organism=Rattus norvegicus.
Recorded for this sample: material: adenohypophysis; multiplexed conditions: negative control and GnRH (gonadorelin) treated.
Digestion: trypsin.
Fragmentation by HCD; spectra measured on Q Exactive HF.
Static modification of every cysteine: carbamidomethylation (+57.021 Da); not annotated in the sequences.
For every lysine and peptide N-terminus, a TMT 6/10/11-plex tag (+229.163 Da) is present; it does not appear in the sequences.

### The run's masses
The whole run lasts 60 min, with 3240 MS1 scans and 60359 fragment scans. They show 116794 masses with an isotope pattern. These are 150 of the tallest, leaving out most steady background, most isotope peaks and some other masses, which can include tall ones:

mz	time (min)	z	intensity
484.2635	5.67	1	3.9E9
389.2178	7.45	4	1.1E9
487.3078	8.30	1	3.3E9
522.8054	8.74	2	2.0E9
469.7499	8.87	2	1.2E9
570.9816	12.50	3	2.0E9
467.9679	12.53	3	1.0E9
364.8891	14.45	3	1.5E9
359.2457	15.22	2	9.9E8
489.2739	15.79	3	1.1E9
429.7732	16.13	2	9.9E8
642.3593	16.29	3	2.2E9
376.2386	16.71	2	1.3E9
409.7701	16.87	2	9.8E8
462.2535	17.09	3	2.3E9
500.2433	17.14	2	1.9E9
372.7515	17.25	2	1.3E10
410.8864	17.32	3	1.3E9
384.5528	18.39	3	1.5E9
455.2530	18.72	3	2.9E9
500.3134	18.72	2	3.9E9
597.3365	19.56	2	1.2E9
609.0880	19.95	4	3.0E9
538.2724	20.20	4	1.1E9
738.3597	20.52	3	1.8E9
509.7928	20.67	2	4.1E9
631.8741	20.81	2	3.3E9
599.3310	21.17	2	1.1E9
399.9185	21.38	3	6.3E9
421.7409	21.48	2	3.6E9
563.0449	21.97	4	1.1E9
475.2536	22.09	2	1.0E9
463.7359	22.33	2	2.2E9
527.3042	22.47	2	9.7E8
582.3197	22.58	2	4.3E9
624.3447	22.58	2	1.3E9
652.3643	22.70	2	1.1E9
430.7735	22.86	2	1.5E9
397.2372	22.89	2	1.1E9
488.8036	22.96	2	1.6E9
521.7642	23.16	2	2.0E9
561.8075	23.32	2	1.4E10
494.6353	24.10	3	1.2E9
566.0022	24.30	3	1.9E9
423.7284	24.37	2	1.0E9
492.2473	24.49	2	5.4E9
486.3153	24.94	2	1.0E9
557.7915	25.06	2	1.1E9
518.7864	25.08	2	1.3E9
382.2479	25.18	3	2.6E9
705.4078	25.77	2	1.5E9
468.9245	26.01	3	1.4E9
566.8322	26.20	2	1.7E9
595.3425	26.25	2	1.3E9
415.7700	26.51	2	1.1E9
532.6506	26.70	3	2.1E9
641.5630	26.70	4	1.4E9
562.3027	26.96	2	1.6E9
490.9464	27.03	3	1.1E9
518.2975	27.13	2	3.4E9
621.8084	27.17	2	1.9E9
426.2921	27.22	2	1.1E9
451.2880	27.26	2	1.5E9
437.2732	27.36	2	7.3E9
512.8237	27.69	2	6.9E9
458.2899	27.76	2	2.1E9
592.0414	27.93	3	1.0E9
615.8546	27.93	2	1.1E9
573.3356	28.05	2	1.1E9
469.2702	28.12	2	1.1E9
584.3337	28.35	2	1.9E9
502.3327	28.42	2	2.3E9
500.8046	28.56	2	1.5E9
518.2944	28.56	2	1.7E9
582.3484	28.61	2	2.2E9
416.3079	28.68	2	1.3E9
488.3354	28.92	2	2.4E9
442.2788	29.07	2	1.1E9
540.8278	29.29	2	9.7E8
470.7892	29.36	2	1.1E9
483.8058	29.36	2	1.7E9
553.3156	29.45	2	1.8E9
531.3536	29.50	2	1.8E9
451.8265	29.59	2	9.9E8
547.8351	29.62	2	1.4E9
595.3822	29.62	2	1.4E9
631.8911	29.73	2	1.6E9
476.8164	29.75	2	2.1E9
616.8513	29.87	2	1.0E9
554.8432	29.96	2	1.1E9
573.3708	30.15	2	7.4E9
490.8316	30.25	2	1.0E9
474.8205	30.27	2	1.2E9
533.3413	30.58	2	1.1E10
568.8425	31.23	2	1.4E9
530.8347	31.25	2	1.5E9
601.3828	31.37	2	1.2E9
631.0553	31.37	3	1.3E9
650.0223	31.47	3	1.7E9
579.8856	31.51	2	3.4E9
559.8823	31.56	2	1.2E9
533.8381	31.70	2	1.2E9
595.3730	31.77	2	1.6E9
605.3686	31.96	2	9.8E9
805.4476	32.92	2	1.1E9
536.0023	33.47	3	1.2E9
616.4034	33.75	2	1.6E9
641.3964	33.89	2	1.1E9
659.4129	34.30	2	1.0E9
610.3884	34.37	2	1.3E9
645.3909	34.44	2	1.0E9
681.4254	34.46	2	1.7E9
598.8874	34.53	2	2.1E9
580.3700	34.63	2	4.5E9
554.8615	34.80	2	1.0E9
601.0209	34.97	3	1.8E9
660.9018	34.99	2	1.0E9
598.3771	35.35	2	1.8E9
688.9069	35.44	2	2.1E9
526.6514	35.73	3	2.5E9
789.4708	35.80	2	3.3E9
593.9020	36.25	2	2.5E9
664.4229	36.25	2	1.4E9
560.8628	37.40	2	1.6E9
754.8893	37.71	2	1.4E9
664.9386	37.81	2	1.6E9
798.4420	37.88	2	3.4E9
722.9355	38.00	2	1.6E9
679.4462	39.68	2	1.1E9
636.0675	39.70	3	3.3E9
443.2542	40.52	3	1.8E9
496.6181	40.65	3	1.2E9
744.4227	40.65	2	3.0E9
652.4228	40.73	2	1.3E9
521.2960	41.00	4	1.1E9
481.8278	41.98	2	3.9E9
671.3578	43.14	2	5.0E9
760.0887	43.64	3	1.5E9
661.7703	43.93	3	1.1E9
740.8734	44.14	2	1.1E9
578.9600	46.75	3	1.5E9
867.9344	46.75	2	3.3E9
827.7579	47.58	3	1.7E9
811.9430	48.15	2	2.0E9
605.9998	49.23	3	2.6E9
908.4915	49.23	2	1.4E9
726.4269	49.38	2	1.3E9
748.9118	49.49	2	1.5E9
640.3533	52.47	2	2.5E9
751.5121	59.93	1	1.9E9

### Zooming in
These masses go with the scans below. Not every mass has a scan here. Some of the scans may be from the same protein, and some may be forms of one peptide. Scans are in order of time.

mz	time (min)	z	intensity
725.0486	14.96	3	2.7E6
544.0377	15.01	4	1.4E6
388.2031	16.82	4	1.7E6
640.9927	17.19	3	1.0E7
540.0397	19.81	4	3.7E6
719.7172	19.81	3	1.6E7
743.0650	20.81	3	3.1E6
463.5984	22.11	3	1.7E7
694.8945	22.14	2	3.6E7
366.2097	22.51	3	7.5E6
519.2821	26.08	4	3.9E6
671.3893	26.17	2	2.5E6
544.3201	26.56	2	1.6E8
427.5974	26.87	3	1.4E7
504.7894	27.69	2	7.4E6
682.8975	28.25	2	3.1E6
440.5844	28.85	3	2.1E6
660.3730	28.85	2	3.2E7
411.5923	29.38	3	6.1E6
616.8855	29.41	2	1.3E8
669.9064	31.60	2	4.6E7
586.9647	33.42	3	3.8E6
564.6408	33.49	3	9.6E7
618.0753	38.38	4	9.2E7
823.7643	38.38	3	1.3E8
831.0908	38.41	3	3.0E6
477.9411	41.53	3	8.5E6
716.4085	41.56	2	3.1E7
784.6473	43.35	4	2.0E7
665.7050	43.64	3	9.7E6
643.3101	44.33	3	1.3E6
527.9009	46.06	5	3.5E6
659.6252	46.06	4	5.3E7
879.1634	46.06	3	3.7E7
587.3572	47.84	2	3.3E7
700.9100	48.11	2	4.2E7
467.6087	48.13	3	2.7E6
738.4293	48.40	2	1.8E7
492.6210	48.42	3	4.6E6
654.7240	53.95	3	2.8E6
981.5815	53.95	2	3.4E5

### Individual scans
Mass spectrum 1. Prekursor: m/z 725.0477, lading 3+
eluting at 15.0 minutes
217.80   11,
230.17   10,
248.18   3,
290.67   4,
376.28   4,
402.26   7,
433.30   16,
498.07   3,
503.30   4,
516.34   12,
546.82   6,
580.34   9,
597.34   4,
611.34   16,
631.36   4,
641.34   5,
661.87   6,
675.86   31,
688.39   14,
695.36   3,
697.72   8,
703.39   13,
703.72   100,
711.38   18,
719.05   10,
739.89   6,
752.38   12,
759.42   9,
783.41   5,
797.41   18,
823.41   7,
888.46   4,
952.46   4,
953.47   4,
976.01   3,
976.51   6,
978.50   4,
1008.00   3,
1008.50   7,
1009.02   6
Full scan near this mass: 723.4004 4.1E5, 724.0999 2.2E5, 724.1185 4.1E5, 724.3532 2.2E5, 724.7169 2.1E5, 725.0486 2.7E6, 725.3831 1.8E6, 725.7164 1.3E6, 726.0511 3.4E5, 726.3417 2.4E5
Matched peaks: 376.28 y_1 +K, 433.30 y_2 +G, 580.34 y_3 +M(ox), 290.67 y_3^2, 695.36 y_4 +D, 752.38 y_5 +G, 823.41 y_6 +A, 952.46 y_7 +E, 402.26 b_3^2 +KSE, 503.30 b_5^2 +TT, 546.82 b_6^2 +S, 611.34 b_7^2 +E, 675.86 b_8^2 +E, 711.38 b_9^2 +A, 739.89 b_10^2 +G, 797.41 b_11^2 +D, 516.34 y_3-CH4SO, 631.36 y_4-CH4SO, 688.39 y_5-CH4SO, 759.42 y_6-CH4SO, 888.46 y_7-CH4SO, 703.72 precursor-CH4SO^3, 719.05 precursor-H2O^3, 230.17 intact tag
Suggested sequence: KSETTSEEAGDM(ox)GK [99%]

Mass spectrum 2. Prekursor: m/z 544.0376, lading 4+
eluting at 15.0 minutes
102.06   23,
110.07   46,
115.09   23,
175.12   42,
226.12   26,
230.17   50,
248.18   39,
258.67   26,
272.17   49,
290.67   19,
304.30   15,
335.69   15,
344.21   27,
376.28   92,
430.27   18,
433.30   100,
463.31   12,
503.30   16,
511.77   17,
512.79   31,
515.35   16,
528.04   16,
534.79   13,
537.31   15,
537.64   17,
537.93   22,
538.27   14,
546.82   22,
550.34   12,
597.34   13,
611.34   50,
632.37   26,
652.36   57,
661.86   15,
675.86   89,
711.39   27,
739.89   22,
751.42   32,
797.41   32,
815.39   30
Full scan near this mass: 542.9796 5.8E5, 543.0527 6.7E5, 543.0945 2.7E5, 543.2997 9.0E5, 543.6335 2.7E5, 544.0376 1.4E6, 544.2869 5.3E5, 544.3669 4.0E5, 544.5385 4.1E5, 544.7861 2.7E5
Same neutral mass as scan 1, at another charge and at about the same time. The peaks in common include scan 1's b_7^2, b_8^2, b_9^2, b_10^2, b_11^2, y_1, y_2 and y_3^2.
Matched peaks: 376.28 y_1 +K, 433.30 y_2 +G, 290.67 y_3^2 +M(ox), 503.30 b_5^2, 546.82 b_6^2 +S, 611.34 b_7^2 +E, 675.86 b_8^2 +E, 711.39 b_9^2 +A, 739.89 b_10^2 +G, 797.41 b_11^2 +D, 258.67 y_3-CH4SO^2, 528.04 precursor-CH4SO^4, 102.06 immonium E, 230.17 intact tag
Suggested sequence: KSETTSEEAGDM(ox)GK [99%]

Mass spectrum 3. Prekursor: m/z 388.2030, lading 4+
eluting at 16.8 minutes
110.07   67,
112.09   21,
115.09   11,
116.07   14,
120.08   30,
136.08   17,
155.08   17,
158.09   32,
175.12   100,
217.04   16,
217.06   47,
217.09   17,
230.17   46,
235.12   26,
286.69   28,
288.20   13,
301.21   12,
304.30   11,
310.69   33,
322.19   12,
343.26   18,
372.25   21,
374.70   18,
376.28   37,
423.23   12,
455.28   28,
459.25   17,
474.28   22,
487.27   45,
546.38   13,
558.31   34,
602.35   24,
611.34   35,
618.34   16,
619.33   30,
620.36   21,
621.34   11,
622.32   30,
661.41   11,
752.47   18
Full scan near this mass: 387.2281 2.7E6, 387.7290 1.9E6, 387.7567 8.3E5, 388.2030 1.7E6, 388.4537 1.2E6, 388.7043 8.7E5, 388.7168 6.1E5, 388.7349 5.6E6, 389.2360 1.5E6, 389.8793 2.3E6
Matched peaks: 175.12 y_1 +R, 288.20 y_2 +I, 474.28 y_3 +W, 611.34 y_4 +H, 374.70 y_5^2 +H, 423.23 y_6^2 +P, 301.21 b_1 +A, 372.25 b_2 +A, 487.27 b_3 +D, 558.31 b_4 +A, 158.09 y_1-NH3, 110.07 immonium H, 112.09 immonium R-NH3, 230.17 intact tag
Suggested sequence: AADAM(ox)PHHWIR [99%]

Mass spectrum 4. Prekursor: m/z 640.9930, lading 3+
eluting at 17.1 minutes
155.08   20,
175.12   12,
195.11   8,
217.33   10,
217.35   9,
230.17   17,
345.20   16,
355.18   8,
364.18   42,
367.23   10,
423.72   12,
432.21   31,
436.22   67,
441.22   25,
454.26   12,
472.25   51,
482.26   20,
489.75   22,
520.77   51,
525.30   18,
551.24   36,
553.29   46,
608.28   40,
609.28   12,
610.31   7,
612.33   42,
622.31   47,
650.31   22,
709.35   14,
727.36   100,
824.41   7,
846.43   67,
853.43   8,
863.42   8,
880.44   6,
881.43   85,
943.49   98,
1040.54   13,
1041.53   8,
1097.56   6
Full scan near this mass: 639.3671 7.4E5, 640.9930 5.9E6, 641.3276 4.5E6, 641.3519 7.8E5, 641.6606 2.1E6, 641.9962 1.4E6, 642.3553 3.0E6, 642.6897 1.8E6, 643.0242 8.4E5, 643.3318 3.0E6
Matched peaks: 175.12 y_1 +R, 436.22 y_4 +SSS, 551.24 y_5 +N(deam), 650.31 y_6 +V, 846.43 y_8 +PV, 423.72 y_8^2, 943.49 y_9 +P, 472.25 y_9^2, 1040.54 y_10 +P, 520.77 y_10^2, 1097.56 y_11 +G, 367.23 b_1 +H, 454.26 b_2 +S, 525.30 b_3 +A, 612.33 b_4 +S, 727.36 b_5 +D, 364.18 b_5^2, 824.41 b_6 +P, 881.43 b_7 +G, 441.22 b_7^2, 489.75 b_8^2 +P, 709.35 b_5-H2O, 355.18 b_5-H2O^2, 863.42 b_7-H2O, 432.21 b_7-H2O^2, 853.43 a_7, 155.08 int. PG, 195.11 int. PP, 230.17 intact tag
Suggested sequence: HSASDPGPPPVVN(deam)SSSR [99%]

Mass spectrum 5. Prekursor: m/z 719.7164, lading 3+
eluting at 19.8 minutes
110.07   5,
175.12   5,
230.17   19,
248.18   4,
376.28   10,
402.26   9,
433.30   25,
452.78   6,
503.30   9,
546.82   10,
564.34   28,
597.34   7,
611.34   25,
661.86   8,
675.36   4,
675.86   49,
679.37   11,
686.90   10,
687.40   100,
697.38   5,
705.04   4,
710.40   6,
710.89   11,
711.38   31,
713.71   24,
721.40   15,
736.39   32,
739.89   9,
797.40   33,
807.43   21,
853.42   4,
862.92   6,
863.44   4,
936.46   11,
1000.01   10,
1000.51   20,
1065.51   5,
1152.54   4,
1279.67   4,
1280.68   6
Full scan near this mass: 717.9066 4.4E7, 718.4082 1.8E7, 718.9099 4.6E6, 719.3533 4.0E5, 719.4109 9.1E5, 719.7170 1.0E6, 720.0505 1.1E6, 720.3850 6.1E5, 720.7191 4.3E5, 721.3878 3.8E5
Against scan 1, this peptide measures about 15.99 Da lighter. Recurring here: that scan's b_6^2, b_7^2, b_8^2, b_9^2, b_10^2, b_11^2, y_1 and y_2. Moved by the same mass: that scan's y_3 to 564.34, y_4 to 679.37, y_5 to 736.39, y_6 to 807.43, y_7 to 936.46.
Matched peaks: 376.28 y_1 +K, 433.30 y_2 +G, 564.34 y_3 +M, 679.37 y_4 +D, 736.39 y_5 +G, 807.43 y_6 +A, 936.46 y_7 +E, 1065.51 y_8 +E, 1152.54 y_9 +S, 402.26 b_3^2 +KSE, 452.78 b_4^2 +T, 503.30 b_5^2 +T, 546.82 b_6^2 +S, 611.34 b_7^2 +E, 675.86 b_8^2 +E, 711.38 b_9^2 +A, 739.89 b_10^2 +G, 797.40 b_11^2 +D, 862.92 b_12^2 +M, 713.71 precursor-H2O^3, 230.17 intact tag
Suggested sequence: KSETTSEEAGDMGK [99%]

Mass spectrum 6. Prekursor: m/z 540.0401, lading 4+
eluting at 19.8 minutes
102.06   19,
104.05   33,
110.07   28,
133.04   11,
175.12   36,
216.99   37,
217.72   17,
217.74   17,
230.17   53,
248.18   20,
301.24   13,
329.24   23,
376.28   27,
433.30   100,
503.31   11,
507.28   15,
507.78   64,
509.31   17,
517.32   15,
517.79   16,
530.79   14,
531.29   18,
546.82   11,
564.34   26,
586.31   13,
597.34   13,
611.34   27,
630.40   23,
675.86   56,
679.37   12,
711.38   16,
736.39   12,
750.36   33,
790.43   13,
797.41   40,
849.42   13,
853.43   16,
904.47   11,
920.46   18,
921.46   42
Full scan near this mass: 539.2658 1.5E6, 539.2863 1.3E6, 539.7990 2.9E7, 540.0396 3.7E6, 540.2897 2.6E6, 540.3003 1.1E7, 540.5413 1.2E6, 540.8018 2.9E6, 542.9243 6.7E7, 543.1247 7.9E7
The same neutral mass as scan 5, at another charge and at about the same time. The peaks in common include scan 5's b_8^2, b_9^2, b_11^2, y_1, y_2, y_3, y_4 and y_5.
Matched peaks: 376.28 y_1 +K, 433.30 y_2 +G, 564.34 y_3 +M, 679.37 y_4 +D, 736.39 y_5 +G, 503.31 b_5^2, 546.82 b_6^2 +S, 611.34 b_7^2 +E, 675.86 b_8^2 +E, 711.38 b_9^2 +A, 797.41 b_11^2 +GD, 102.06 immonium E, 104.05 immonium M, 230.17 intact tag
Suggested sequence: KSETTSEEAGDMGK [99%]

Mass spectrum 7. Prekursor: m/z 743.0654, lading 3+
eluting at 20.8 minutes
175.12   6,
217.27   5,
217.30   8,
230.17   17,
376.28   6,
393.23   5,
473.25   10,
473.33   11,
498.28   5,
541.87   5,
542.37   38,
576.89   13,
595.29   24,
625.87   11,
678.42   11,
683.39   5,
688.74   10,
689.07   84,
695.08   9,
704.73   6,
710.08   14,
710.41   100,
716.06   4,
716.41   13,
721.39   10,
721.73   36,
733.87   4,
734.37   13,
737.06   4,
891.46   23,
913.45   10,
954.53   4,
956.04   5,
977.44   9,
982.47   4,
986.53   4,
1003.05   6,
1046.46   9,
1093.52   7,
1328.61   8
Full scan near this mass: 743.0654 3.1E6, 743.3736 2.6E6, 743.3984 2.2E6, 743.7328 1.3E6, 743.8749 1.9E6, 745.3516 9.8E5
Matched peaks: 376.28 y_1 +K, 473.33 y_2 +P, 542.37 y_5^2 +PKR, 625.87 y_6^2 +S(ph), 683.39 y_7^2 +D, 473.25 b_3 +AGD, 977.44 b_7, 576.89 y_6-H3PO4^2, 913.45 b_7-CH4SO, 1046.46 b_8-H3PO4, 710.41 precursor-H3PO4^3, 721.73 precursor-CH4SO^3, 737.06 precursor-H2O^3, 230.17 intact tag
Suggested sequence: AGDM(ox)LEDS(ph)PKRPK [99%]

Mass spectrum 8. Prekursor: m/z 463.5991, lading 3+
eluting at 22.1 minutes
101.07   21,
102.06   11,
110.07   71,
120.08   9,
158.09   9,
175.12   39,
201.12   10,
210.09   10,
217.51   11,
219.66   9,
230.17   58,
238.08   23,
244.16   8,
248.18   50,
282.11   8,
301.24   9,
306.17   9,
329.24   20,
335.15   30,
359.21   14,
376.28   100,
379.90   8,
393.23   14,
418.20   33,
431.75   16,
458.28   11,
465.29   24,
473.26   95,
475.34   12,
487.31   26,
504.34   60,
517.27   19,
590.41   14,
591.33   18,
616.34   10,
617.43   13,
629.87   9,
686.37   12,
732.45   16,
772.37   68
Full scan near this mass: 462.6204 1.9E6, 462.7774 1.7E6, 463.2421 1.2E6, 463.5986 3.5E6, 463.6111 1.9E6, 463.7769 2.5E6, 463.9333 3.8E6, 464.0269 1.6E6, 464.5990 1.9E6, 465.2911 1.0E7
Matched peaks: 376.28 y_1 +K, 504.34 y_2 +Q, 732.45 y_4 +DL, 359.21 b_1 +E, 473.26 b_2 +N, 772.37 b_5 +PSD, 487.31 y_2-NH3, 244.16 y_2-NH3^2, 101.07 immonium Q, 102.06 immonium E, 230.17 intact tag
Suggested sequence: ENPSDLQK [99%]

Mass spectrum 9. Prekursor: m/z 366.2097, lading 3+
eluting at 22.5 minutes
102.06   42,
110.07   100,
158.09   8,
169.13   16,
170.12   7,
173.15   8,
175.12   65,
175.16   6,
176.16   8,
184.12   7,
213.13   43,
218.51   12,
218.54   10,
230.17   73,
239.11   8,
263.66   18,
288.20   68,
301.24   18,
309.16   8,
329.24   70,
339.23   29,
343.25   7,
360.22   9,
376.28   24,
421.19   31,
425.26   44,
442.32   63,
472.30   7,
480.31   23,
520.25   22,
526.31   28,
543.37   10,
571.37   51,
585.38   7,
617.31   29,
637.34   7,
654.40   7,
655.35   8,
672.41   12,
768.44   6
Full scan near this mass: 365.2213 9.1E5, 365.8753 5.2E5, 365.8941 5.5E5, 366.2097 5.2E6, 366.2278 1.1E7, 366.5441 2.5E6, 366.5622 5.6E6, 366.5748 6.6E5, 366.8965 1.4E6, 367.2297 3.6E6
Matched peaks: 175.12 y_1 +R, 421.19 y_3 +MD, 520.25 y_4 +V, 617.31 y_5 +P, 309.16 y_5^2, 184.12 b_1^2 +H, 480.31 b_2 +L, 158.09 y_1-NH3, 339.23 a_1, 110.07 immonium H, 230.17 intact tag
Suggested sequence: HLPVMDR [98%]

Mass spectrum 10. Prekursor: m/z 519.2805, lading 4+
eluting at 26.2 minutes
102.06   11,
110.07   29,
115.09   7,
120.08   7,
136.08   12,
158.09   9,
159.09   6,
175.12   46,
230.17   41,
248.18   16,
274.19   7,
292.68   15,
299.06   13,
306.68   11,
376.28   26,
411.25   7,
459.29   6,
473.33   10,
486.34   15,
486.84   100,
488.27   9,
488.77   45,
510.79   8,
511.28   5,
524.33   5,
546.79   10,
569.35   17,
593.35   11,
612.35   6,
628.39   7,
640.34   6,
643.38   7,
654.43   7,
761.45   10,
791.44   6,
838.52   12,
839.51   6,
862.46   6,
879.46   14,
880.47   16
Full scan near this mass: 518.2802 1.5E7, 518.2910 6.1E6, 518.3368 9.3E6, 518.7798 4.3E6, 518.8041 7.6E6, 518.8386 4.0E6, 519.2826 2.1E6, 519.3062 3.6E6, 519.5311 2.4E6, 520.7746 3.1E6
Matched peaks: 175.12 y_1 +R, 411.25 y_3 +VH, 524.33 y_4 +L, 546.79 b_6^2, 158.09 y_1-NH3, 511.28 y_9-H2O^2, 102.06 immonium E, 110.07 immonium H, 230.17 intact tag
Suggested sequence: EM(ox)KGDGLESELVHR [45%]

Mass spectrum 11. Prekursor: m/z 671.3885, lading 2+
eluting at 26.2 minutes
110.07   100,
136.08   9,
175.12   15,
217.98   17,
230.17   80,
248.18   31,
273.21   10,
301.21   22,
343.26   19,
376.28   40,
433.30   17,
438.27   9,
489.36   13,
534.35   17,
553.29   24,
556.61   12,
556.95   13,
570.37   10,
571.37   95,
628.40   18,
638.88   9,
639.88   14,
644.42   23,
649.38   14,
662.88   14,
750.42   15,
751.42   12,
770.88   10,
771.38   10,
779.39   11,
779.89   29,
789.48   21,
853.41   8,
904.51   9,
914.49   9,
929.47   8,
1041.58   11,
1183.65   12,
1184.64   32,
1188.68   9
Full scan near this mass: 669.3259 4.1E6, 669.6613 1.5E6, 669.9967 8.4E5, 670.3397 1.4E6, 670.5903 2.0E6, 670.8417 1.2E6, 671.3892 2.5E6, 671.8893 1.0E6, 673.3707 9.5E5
Matched peaks: 376.28 y_1 +K, 489.36 y_2 +L, 789.48 y_4 +NW, 904.51 y_5 +D, 1041.58 y_6 +H, 301.21 b_1 +A, 438.27 b_2 +H, 553.29 b_3 +D, 853.41 b_5 +NW, 273.21 a_1, 662.88 precursor-NH3^2, 110.07 immonium H, 230.17 intact tag
Suggested sequence: AHDNWLK [99%]

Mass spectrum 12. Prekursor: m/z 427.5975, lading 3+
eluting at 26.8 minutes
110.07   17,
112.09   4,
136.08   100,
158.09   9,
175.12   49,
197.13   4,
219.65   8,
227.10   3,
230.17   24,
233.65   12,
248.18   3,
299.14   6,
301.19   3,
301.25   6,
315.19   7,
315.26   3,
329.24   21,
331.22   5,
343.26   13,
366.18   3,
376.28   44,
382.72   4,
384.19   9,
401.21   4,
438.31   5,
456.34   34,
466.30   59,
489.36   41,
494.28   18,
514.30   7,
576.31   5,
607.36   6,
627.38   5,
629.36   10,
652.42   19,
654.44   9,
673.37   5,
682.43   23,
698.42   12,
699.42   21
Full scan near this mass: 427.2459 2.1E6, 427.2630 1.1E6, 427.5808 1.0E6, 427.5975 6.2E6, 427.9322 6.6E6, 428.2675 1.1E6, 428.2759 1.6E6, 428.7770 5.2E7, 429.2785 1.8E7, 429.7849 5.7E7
Matched peaks: nothing assigned
Suggested sequence: no confident match

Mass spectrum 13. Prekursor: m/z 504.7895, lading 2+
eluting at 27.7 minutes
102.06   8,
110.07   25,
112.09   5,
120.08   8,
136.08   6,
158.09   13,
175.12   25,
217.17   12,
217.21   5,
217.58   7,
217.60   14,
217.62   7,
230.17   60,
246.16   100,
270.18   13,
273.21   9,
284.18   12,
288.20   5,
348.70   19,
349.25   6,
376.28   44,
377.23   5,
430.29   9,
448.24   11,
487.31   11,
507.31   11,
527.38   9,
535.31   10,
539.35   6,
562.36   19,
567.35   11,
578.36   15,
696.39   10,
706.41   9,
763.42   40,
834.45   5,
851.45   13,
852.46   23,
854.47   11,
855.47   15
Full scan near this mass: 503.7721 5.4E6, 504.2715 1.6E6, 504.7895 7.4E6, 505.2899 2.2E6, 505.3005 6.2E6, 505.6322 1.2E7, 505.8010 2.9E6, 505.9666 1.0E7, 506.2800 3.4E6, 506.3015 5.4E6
Matched peaks: nothing assigned
Suggested sequence: no reliable match

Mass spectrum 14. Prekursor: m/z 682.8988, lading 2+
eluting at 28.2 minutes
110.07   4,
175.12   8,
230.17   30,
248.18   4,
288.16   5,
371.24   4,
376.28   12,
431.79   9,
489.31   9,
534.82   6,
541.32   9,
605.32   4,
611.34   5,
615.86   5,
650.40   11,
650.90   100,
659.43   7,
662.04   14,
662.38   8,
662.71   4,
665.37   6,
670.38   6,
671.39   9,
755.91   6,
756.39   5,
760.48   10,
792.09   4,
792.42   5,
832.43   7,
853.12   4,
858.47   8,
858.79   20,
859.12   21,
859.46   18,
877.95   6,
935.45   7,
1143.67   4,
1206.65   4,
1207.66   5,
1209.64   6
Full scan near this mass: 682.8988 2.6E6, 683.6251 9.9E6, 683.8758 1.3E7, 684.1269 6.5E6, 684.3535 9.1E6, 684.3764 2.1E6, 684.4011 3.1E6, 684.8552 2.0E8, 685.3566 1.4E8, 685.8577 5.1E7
Matched peaks: 376.28 y_1 +K, 659.43 y_4 +PVS, 760.48 y_5 +T, 605.32 b_3 +M(ox)LD, 858.47 y_6-NH3, 541.32 b_3-CH4SO, 650.90 precursor-CH4SO^2, 230.17 intact tag
Suggested sequence: M(ox)LDTPVSK [90%]

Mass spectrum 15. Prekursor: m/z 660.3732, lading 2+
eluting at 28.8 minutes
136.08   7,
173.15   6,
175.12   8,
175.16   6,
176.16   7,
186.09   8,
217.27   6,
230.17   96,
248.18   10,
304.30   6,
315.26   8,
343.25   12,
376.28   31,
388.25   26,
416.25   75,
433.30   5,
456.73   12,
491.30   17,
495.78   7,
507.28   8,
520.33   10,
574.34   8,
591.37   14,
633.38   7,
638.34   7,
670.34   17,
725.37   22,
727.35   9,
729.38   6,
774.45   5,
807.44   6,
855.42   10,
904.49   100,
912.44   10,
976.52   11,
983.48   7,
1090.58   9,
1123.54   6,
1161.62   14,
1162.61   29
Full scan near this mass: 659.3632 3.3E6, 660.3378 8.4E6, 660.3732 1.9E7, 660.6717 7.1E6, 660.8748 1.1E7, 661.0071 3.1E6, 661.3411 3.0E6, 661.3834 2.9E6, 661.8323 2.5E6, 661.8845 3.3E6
Matched peaks: 376.28 y_1 +K, 433.30 y_2 +G, 520.33 y_3 +S, 591.37 y_4 +A, 807.44 y_6 +SE, 904.49 y_7 +P, 416.25 b_1 +W, 729.38 b_4 +PSE, 574.34 y_4-NH3, 388.25 a_1, 230.17 intact tag
Suggested sequence: WPSEASGK [99%]
Likely also present: GYGYGQGAGTLSM(ox)DK [z=3] - 491.30 y_2, 507.28 b_3, 638.34 y_3, 670.34 b_4, 725.37 y_4, 855.42 b_6, 912.44 b_7, 983.48 b_8

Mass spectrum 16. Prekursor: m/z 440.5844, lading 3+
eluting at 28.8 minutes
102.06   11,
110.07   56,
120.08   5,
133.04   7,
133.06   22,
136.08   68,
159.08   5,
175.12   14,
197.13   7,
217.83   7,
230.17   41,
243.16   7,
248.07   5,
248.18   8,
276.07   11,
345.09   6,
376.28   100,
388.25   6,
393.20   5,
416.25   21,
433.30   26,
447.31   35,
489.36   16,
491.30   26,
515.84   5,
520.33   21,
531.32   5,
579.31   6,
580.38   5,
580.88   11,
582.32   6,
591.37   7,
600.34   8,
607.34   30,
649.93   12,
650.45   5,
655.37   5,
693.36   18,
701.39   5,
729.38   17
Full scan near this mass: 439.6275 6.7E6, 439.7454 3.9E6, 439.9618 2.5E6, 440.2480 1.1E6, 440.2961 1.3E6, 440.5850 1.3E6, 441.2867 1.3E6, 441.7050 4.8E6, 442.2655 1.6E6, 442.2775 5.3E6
Same neutral mass as scan 15, at another charge and at about the same time. Shared peaks include scan 15's b_1, b_4, y_1, y_2, y_3 and y_4.
Matched peaks: 376.28 y_1 +K, 433.30 y_2 +G, 520.33 y_3 +S, 591.37 y_4 +A, 416.25 b_1 +W, 600.34 b_3 +PS, 729.38 b_4 +E, 582.32 b_3-H2O, 388.25 a_1, 701.39 a_4, 102.06 immonium E, 230.17 intact tag
Suggested sequence: WPSEASGK [99%]

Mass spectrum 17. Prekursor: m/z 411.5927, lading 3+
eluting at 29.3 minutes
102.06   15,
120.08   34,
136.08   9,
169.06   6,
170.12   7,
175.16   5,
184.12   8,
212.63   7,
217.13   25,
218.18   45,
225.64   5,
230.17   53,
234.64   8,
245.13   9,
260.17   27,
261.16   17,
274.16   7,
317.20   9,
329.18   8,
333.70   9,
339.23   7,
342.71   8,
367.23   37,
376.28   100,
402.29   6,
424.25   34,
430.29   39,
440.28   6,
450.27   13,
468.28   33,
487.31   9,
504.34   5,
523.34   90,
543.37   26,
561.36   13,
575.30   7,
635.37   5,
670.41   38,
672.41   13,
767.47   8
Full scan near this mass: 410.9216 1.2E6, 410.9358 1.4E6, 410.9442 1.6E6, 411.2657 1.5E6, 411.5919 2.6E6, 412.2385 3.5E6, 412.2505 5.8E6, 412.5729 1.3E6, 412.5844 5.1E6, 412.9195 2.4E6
Matched peaks: 376.28 y_1 +K, 504.34 y_2 +Q, 561.36 y_3 +G, 317.20 b_1 +S, 430.29 b_2 +L, 543.37 b_3 +L, 672.41 b_4 +E, 487.31 y_2-NH3, 402.29 a_2, 102.06 immonium E, 230.17 intact tag
Suggested sequence: SLLEGQK [99%]

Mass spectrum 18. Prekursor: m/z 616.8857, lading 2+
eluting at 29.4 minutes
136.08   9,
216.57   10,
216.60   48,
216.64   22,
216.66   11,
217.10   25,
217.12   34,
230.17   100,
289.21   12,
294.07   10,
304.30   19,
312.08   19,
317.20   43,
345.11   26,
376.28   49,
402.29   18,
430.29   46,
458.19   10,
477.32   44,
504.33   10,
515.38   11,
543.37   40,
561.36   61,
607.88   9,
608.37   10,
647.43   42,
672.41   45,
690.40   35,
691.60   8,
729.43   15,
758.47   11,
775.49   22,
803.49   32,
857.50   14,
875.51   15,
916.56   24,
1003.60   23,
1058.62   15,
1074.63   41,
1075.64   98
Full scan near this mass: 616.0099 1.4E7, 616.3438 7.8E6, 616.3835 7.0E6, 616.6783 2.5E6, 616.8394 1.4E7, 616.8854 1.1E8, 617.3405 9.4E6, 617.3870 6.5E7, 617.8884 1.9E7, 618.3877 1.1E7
Same neutral mass as scan 17, at another charge and at about the same time. The peaks in common include that scan's b_1, b_2, b_3, b_4, y_1, y_2 and y_3.
Matched peaks: 376.28 y_1 +K, 504.33 y_2 +Q, 561.36 y_3 +G, 690.40 y_4 +E, 803.49 y_5 +L, 916.56 y_6 +L, 317.20 b_1 +S, 430.29 b_2 +L, 543.37 b_3 +L, 672.41 b_4 +E, 729.43 b_5 +G, 857.50 b_6 +Q, 289.21 a_1, 402.29 a_2, 515.38 a_3, 607.88 precursor-H2O^2, 608.37 precursor-NH3^2, 230.17 intact tag
Suggested sequence: SLLEGQK [99%]

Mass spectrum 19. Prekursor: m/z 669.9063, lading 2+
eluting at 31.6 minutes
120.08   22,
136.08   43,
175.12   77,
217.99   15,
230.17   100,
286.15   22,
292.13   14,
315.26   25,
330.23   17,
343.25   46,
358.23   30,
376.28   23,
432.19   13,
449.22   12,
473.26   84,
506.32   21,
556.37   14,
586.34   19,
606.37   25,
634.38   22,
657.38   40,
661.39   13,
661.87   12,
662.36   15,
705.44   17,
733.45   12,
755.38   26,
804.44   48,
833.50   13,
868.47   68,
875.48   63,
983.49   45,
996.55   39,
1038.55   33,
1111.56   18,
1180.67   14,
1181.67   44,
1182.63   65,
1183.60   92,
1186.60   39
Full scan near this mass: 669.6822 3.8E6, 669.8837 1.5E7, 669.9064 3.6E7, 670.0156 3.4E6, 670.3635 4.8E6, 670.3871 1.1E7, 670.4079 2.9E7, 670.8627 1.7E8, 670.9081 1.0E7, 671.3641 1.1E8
Matched peaks: 376.28 y_1 +K, 606.37 y_3 +TE, 705.44 y_4 +V, 833.50 y_5 +Q, 996.55 y_6 +Y, 343.25 b_1 +I, 506.32 b_2 +Y, 634.38 b_3 +Q, 733.45 b_4 +V, 315.26 a_1, 661.39 precursor-NH3^2, 136.08 immonium Y, 230.17 intact tag
Suggested sequence: IYQVTEK [99%]
Likely also present: QDIAFAYQR [z=2] - 175.12 y_1, 473.26 b_2, 586.34 b_3, 657.38 b_4, 755.38 y_6, 804.44 b_5, 868.47 y_7, 875.48 b_6, 983.49 y_8, 1038.55 b_7

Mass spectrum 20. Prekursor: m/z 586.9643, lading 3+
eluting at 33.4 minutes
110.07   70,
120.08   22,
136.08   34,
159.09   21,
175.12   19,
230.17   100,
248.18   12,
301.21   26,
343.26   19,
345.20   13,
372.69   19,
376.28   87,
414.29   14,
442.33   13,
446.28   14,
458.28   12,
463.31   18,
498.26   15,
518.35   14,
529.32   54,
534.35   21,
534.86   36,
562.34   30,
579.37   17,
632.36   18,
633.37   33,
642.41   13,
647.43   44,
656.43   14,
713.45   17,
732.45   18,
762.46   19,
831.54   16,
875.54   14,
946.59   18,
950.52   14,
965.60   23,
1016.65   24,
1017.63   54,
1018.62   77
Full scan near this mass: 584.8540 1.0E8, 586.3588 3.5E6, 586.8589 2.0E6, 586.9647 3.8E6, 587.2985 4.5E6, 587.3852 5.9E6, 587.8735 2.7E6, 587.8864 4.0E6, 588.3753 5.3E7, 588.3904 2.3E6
Matched peaks: 175.12 y_1 +R, 446.28 y_4 +ITG, 632.36 y_5 +W, 372.69 b_4^2, 136.08 immonium Y, 159.09 immonium W, 230.17 intact tag
Suggested sequence: RDQDGYYWITGR [90%]

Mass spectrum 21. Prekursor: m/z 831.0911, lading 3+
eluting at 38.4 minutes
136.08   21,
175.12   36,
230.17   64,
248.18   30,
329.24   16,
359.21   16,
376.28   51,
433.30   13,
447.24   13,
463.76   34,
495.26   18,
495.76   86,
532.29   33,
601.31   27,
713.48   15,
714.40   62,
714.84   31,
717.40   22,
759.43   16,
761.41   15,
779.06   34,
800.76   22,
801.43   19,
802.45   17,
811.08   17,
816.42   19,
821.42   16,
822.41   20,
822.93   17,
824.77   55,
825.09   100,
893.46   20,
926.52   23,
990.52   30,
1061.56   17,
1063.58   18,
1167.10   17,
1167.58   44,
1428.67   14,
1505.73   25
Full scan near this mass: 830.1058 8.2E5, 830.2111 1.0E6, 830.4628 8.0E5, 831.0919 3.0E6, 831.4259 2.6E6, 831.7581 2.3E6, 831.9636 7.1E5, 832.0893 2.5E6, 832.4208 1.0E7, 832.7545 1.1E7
Matched peaks: nothing assigned
Suggested sequence: unidentified

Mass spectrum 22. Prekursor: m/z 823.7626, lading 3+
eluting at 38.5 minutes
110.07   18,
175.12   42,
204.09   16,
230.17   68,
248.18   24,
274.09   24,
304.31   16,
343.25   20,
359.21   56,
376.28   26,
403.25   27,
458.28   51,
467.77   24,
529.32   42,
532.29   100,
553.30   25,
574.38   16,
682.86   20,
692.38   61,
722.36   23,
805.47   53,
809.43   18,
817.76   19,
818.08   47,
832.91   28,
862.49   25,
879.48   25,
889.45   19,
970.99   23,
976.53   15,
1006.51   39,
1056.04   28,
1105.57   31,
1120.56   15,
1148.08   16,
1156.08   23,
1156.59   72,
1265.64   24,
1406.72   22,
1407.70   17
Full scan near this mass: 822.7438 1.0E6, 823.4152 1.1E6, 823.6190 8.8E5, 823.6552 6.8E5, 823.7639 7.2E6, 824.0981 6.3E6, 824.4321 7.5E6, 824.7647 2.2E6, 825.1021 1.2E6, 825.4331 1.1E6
Matched peaks: 175.12 y_1 +R, 403.25 y_4^2 +CLK, 467.77 y_5^2 +E, 532.29 y_6^2 +E, 1265.64 y_8 +SD, 682.86 y_9^2 +V, 832.91 y_12^2 +GNE, 889.45 y_13^2 +L, 970.99 y_14^2 +Y, 1006.51 y_15^2 +A, 1056.04 y_16^2 +V, 359.21 b_1 +E, 458.28 b_2 +V, 529.32 b_3 +A, 692.38 b_4 +Y, 805.47 b_5 +L, 862.49 b_6 +G, 976.53 b_7 +N, 1105.57 b_8 +E, 1406.72 b_11 +VSD, 1148.08 b_16^2, 817.76 precursor-H2O^3, 818.08 precursor-NH3^3, 230.17 intact tag
Suggested sequence: EVAYLGNEVSDEECLKR [99%]

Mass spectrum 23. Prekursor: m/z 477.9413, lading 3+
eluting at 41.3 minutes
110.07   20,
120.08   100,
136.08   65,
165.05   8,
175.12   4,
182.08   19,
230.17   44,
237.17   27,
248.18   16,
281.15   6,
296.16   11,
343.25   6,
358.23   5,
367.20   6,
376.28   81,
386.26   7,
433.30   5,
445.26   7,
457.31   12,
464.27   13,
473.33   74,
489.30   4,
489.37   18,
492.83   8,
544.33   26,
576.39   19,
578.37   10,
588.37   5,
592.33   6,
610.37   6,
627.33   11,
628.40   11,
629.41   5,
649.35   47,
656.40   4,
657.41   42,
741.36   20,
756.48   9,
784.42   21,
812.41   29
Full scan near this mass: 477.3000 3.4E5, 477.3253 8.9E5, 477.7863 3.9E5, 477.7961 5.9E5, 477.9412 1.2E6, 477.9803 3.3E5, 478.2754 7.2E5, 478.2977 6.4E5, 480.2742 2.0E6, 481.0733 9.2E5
Matched peaks: 376.28 y_1 +K, 473.33 y_2 +P, 237.17 y_2^2, 358.23 b_1 +Q, 445.26 b_2 +S, 592.33 b_3 +F, 649.35 b_4 +G, 812.41 b_5 +Y, 784.42 a_5, 120.08 immonium F, 136.08 immonium Y, 230.17 intact tag
Suggested sequence: QSFGYFPK [99%]

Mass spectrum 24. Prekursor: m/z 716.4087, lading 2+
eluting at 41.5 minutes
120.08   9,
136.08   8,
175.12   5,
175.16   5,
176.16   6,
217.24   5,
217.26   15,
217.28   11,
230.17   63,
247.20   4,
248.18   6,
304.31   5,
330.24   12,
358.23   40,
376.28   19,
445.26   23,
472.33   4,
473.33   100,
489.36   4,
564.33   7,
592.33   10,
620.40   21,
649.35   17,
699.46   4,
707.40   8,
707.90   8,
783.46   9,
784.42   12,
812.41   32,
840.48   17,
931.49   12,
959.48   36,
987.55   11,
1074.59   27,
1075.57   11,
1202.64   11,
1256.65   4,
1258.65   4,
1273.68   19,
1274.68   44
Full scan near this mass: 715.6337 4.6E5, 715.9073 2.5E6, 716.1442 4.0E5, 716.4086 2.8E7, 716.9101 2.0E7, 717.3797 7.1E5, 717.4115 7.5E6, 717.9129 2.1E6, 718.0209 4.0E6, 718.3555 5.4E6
The same neutral mass as scan 23, in a different charge state and at about the same time. Recurring here: scan 23's b_1, b_2, b_3, b_4, b_5, y_1 and y_2.
Matched peaks: 376.28 y_1 +K, 473.33 y_2 +P, 620.40 y_3 +F, 783.46 y_4 +Y, 840.48 y_5 +G, 987.55 y_6 +F, 1074.59 y_7 +S, 358.23 b_1 +Q, 445.26 b_2 +S, 592.33 b_3 +F, 649.35 b_4 +G, 812.41 b_5 +Y, 959.48 b_6 +F, 330.24 a_1, 564.33 a_3, 784.42 a_5, 931.49 a_6, 707.40 precursor-H2O^2, 707.90 precursor-NH3^2, 120.08 immonium F, 136.08 immonium Y, 230.17 intact tag
Suggested sequence: QSFGYFPK [99%]

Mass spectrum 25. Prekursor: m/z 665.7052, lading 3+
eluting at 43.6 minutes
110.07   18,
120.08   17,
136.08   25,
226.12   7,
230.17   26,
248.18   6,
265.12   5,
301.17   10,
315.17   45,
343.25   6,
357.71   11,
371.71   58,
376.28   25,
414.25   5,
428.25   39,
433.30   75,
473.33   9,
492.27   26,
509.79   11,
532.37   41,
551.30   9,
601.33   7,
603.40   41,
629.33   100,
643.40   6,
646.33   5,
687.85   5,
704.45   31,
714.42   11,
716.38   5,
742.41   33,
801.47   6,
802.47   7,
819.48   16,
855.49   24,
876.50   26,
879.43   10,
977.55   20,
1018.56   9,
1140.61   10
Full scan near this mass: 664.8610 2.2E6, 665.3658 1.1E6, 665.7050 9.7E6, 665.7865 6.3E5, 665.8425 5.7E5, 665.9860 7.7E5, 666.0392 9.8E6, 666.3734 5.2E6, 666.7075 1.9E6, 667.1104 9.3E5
Matched peaks: 376.28 y_1 +K, 433.30 y_2 +G, 532.37 y_3 +V, 603.40 y_4 +A, 704.45 y_5 +T, 819.48 y_6 +N(deam), 876.50 y_7 +G, 977.55 y_8 +T, 1140.61 y_9 +Y, 492.27 b_2 +FD, 629.33 b_3 +H, 315.17 b_3^2, 742.41 b_4 +I, 371.71 b_4^2, 855.49 b_5 +L, 428.25 b_5^2, 1018.56 b_6 +Y, 509.79 b_6^2, 646.33 b_9^2 +TGN(deam), 801.47 y_6-H2O, 551.30 b_7-H2O^2, 687.85 b_10-H2O^2, 601.33 a_3, 265.12 int. YT, 110.07 immonium H, 120.08 immonium F, 136.08 immonium Y, 230.17 intact tag
Suggested sequence: FDHILYTGN(deam)TAVGK [99%]

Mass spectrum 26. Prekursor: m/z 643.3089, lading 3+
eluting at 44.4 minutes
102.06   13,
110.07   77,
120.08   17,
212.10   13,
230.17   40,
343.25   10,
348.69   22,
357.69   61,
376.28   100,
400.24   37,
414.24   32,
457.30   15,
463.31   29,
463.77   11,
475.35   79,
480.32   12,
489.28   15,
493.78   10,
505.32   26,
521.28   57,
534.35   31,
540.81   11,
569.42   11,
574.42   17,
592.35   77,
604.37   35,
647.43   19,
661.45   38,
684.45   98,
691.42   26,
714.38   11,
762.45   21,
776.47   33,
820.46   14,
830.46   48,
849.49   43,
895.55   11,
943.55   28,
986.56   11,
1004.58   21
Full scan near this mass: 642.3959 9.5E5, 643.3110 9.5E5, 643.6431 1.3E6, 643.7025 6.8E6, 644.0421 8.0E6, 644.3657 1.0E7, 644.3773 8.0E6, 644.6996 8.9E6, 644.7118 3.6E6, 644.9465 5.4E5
Matched peaks: 102.06 immonium E, 120.08 immonium F, 230.17 intact tag
Suggested sequence: VPADETDFVCFEGGR [60%]

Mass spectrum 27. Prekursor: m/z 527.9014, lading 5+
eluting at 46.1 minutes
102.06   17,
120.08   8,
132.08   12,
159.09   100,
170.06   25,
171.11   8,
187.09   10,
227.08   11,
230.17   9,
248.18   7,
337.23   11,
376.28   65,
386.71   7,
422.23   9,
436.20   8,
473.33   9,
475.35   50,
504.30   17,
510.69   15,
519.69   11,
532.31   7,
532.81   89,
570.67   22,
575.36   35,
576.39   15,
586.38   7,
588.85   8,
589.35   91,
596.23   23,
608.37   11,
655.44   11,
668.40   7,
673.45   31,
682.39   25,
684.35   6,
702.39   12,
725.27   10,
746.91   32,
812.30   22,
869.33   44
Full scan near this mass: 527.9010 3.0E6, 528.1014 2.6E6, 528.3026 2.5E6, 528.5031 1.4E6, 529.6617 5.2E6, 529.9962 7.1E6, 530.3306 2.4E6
Matched peaks: 376.28 y_1 +K, 475.35 y_2 +V, 576.39 y_3 +T, 673.45 y_4 +P, 337.23 y_4^2, 504.30 b_5^2, 532.81 b_6^2 +G, 589.35 b_7^2 +L, 682.39 b_8^2 +W, 746.91 b_9^2 +E, 655.44 y_4-H2O, 171.11 int. GL, 102.06 immonium E, 120.08 immonium F, 159.09 immonium W, 230.17 intact tag
Suggested sequence: KGFSEGLWEIENNPTVK [99%]

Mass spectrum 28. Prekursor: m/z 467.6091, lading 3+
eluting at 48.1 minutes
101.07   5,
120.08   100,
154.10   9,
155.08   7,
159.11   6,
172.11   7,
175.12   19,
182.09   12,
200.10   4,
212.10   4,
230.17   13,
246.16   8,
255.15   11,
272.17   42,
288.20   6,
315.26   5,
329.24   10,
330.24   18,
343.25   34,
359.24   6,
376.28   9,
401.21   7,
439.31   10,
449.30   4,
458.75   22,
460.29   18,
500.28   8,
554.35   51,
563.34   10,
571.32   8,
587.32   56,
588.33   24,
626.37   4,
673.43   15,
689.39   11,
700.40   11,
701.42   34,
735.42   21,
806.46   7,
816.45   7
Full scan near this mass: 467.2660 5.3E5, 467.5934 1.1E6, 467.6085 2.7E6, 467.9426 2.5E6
Matched peaks: 175.12 y_1 +R, 272.17 y_2 +P, 401.21 y_3 +E, 500.28 y_4 +V, 587.32 y_5 +S, 700.40 y_6 +L, 343.25 b_1 +L, 554.35 b_3 +PN, 701.42 b_4 +F, 255.15 y_2-NH3, 315.26 a_1, 673.43 a_4, 212.10 int. PN, 120.08 immonium F, 230.17 intact tag
Suggested sequence: LPNFLSVEPR [99%]

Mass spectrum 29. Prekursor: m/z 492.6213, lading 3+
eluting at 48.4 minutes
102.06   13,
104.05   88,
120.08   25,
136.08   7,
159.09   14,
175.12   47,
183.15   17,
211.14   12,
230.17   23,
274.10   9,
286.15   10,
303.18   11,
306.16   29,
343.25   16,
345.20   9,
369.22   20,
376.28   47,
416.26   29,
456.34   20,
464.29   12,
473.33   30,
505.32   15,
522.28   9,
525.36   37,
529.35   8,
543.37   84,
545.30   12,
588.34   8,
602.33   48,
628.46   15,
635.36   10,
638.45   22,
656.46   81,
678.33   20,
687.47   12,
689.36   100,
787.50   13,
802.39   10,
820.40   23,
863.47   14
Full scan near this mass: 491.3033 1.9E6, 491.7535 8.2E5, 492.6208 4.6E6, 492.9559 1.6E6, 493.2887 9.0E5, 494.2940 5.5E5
Matched peaks: 175.12 y_1 +R, 303.18 y_2 +Q, 416.26 y_3 +L, 545.30 y_4 +E, 602.33 y_5 +G, 689.36 y_6 +S, 820.40 y_7 +M, 343.25 b_1 +L, 456.34 b_2 +I, 543.37 b_3 +S, 656.46 b_4 +L, 787.50 b_5 +M, 286.15 y_2-NH3, 802.39 y_7-H2O, 525.36 b_3-H2O, 638.45 b_4-H2O, 628.46 a_4, 274.10 int. SGE, 102.06 immonium E, 104.05 immonium M, 230.17 intact tag
Suggested sequence: LISLMSGELQR [99%]

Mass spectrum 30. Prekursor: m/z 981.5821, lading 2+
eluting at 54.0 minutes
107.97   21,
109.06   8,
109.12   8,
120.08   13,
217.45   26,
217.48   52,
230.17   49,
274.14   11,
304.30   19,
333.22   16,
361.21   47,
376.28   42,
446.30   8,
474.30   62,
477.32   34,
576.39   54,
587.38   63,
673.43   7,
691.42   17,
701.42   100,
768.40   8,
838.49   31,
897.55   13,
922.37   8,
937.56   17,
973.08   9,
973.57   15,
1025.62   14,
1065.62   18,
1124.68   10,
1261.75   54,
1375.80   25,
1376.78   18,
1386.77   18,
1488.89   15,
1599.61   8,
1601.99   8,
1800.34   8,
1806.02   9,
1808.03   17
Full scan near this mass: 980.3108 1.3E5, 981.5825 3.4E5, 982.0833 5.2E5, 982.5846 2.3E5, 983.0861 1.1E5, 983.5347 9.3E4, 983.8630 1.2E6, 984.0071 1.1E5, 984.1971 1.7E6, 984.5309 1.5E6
Matched peaks: 376.28 y_1 +K, 477.32 y_2 +T, 576.39 y_3 +V, 691.42 y_4 +D, 838.49 y_5 +F, 937.56 y_6 +V, 1065.62 y_7 +Q, 1261.75 y_9 +PV, 1375.80 y_10 +N, 1488.89 y_11 +L, 361.21 b_1 +M, 474.30 b_2 +L, 587.38 b_3 +L, 701.42 b_4 +N, 897.55 b_6 +PV, 1025.62 b_7 +Q, 1124.68 b_8 +V, 1386.77 b_10 +FD, 333.22 a_1, 446.30 a_2, 673.43 a_4, 973.08 precursor-NH3^2, 120.08 immonium F, 230.17 intact tag
Suggested sequence: MLLNPVQVFDVTK [99%]

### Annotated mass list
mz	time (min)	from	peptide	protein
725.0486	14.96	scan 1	KSETTSEEAGDM(ox)GK	Mia3
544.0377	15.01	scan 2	KSETTSEEAGDM(ox)GK	Mia3
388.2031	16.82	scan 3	AADAM(ox)PHHWIR	Dgke
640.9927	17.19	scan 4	HSASDPGPPPVVN(deam)SSSR	Mia3
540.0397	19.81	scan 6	KSETTSEEAGDMGK	Mia3
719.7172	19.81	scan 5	KSETTSEEAGDMGK	Mia3
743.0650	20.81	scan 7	AGDM(ox)LEDS(ph)PKRPK	Hdgf
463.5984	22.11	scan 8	ENPSDLQK	Mia3
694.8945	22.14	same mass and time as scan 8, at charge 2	ENPSDLQK	Mia3
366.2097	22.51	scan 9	HLPVMDR	C2cd5
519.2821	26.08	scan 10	EM(ox)KGDGLESELVHR (only a guess)	Mia3, if the peptide is right
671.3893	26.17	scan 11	AHDNWLK	Mia3
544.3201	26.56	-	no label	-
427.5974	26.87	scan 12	no label	-
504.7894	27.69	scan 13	no label	-
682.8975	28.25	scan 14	M(ox)LDTPVSK	Mia3
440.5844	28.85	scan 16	WPSEASGK	Mia3
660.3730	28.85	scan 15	WPSEASGK	Mia3
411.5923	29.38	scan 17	SLLEGQK	Aldh3a2
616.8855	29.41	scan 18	SLLEGQK	Aldh3a2
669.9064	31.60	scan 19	IYQVTEK	Mia3
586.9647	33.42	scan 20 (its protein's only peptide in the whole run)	RDQDGYYWITGR	Acss2 (rests on one peptide)
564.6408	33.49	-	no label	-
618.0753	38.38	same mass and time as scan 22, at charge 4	EVAYLGNEVSDEECLKR	Cmas
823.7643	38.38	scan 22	EVAYLGNEVSDEECLKR	Cmas
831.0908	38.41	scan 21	no label	-
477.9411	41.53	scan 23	QSFGYFPK	Mia3
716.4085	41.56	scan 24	QSFGYFPK	Mia3
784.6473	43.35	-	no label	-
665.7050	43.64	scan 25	FDHILYTGN(deam)TAVGK	Aldh3a2
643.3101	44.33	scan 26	VPADETDFVCFEGGR (uncertain)	Mia3, if the peptide is right
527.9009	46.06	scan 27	KGFSEGLWEIENNPTVK	Hdgf
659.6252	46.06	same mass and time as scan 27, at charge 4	KGFSEGLWEIENNPTVK	Hdgf
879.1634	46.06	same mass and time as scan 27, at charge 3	KGFSEGLWEIENNPTVK	Hdgf
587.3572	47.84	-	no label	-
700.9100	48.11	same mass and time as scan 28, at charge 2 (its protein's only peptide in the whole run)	LPNFLSVEPR	Leo1 (rests on one peptide)
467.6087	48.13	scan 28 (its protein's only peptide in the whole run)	LPNFLSVEPR	Leo1 (rests on one peptide)
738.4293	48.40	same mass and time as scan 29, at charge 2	LISLMSGELQR	C2cd5
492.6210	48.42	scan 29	LISLMSGELQR	C2cd5
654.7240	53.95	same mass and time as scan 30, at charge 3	MLLNPVQVFDVTK	Dgke
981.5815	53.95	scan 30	MLLNPVQVFDVTK	Dgke

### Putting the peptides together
- Scans 1, 2, 4, 5, 6, 8, 11, 14, 15, 16, 19, 23 and 24: 8 peptides of MIA SH3 domain ER export factor 3 (Mia3, A0ABK0LMS4). These scans cover residues 92-99, 776-789, 835-842, 981-988, 1274-1280, 1664-1670 and 1782-1806 of its 1968 residues. Scans 10 and 26 may belong here too.
- Scans 3 and 30: 2 peptides of Diacylglycerol kinase (Dgke, A0A096UWG9). These scans cover residues 117-127 and 240-252 of its 567 residues.
- Scans 7 and 27: 2 peptides of Hepatoma-derived growth factor (Hdgf, Q8VHK7). These scans cover residues 80-96 and 158-170 of its 237 residues.
- Scans 9 and 29: 2 peptides of C2 calcium-dependent domain containing 5 (C2cd5, A0ABK0LND7). These scans cover residues 14-20 and 195-205 of its 1111 residues.
- Scans 17, 18 and 25: 2 peptides of Aldehyde dehydrogenase family 3 member A2 (Aldh3a2, P30839). These scans cover residues 178-191 and 293-299 of its 484 residues.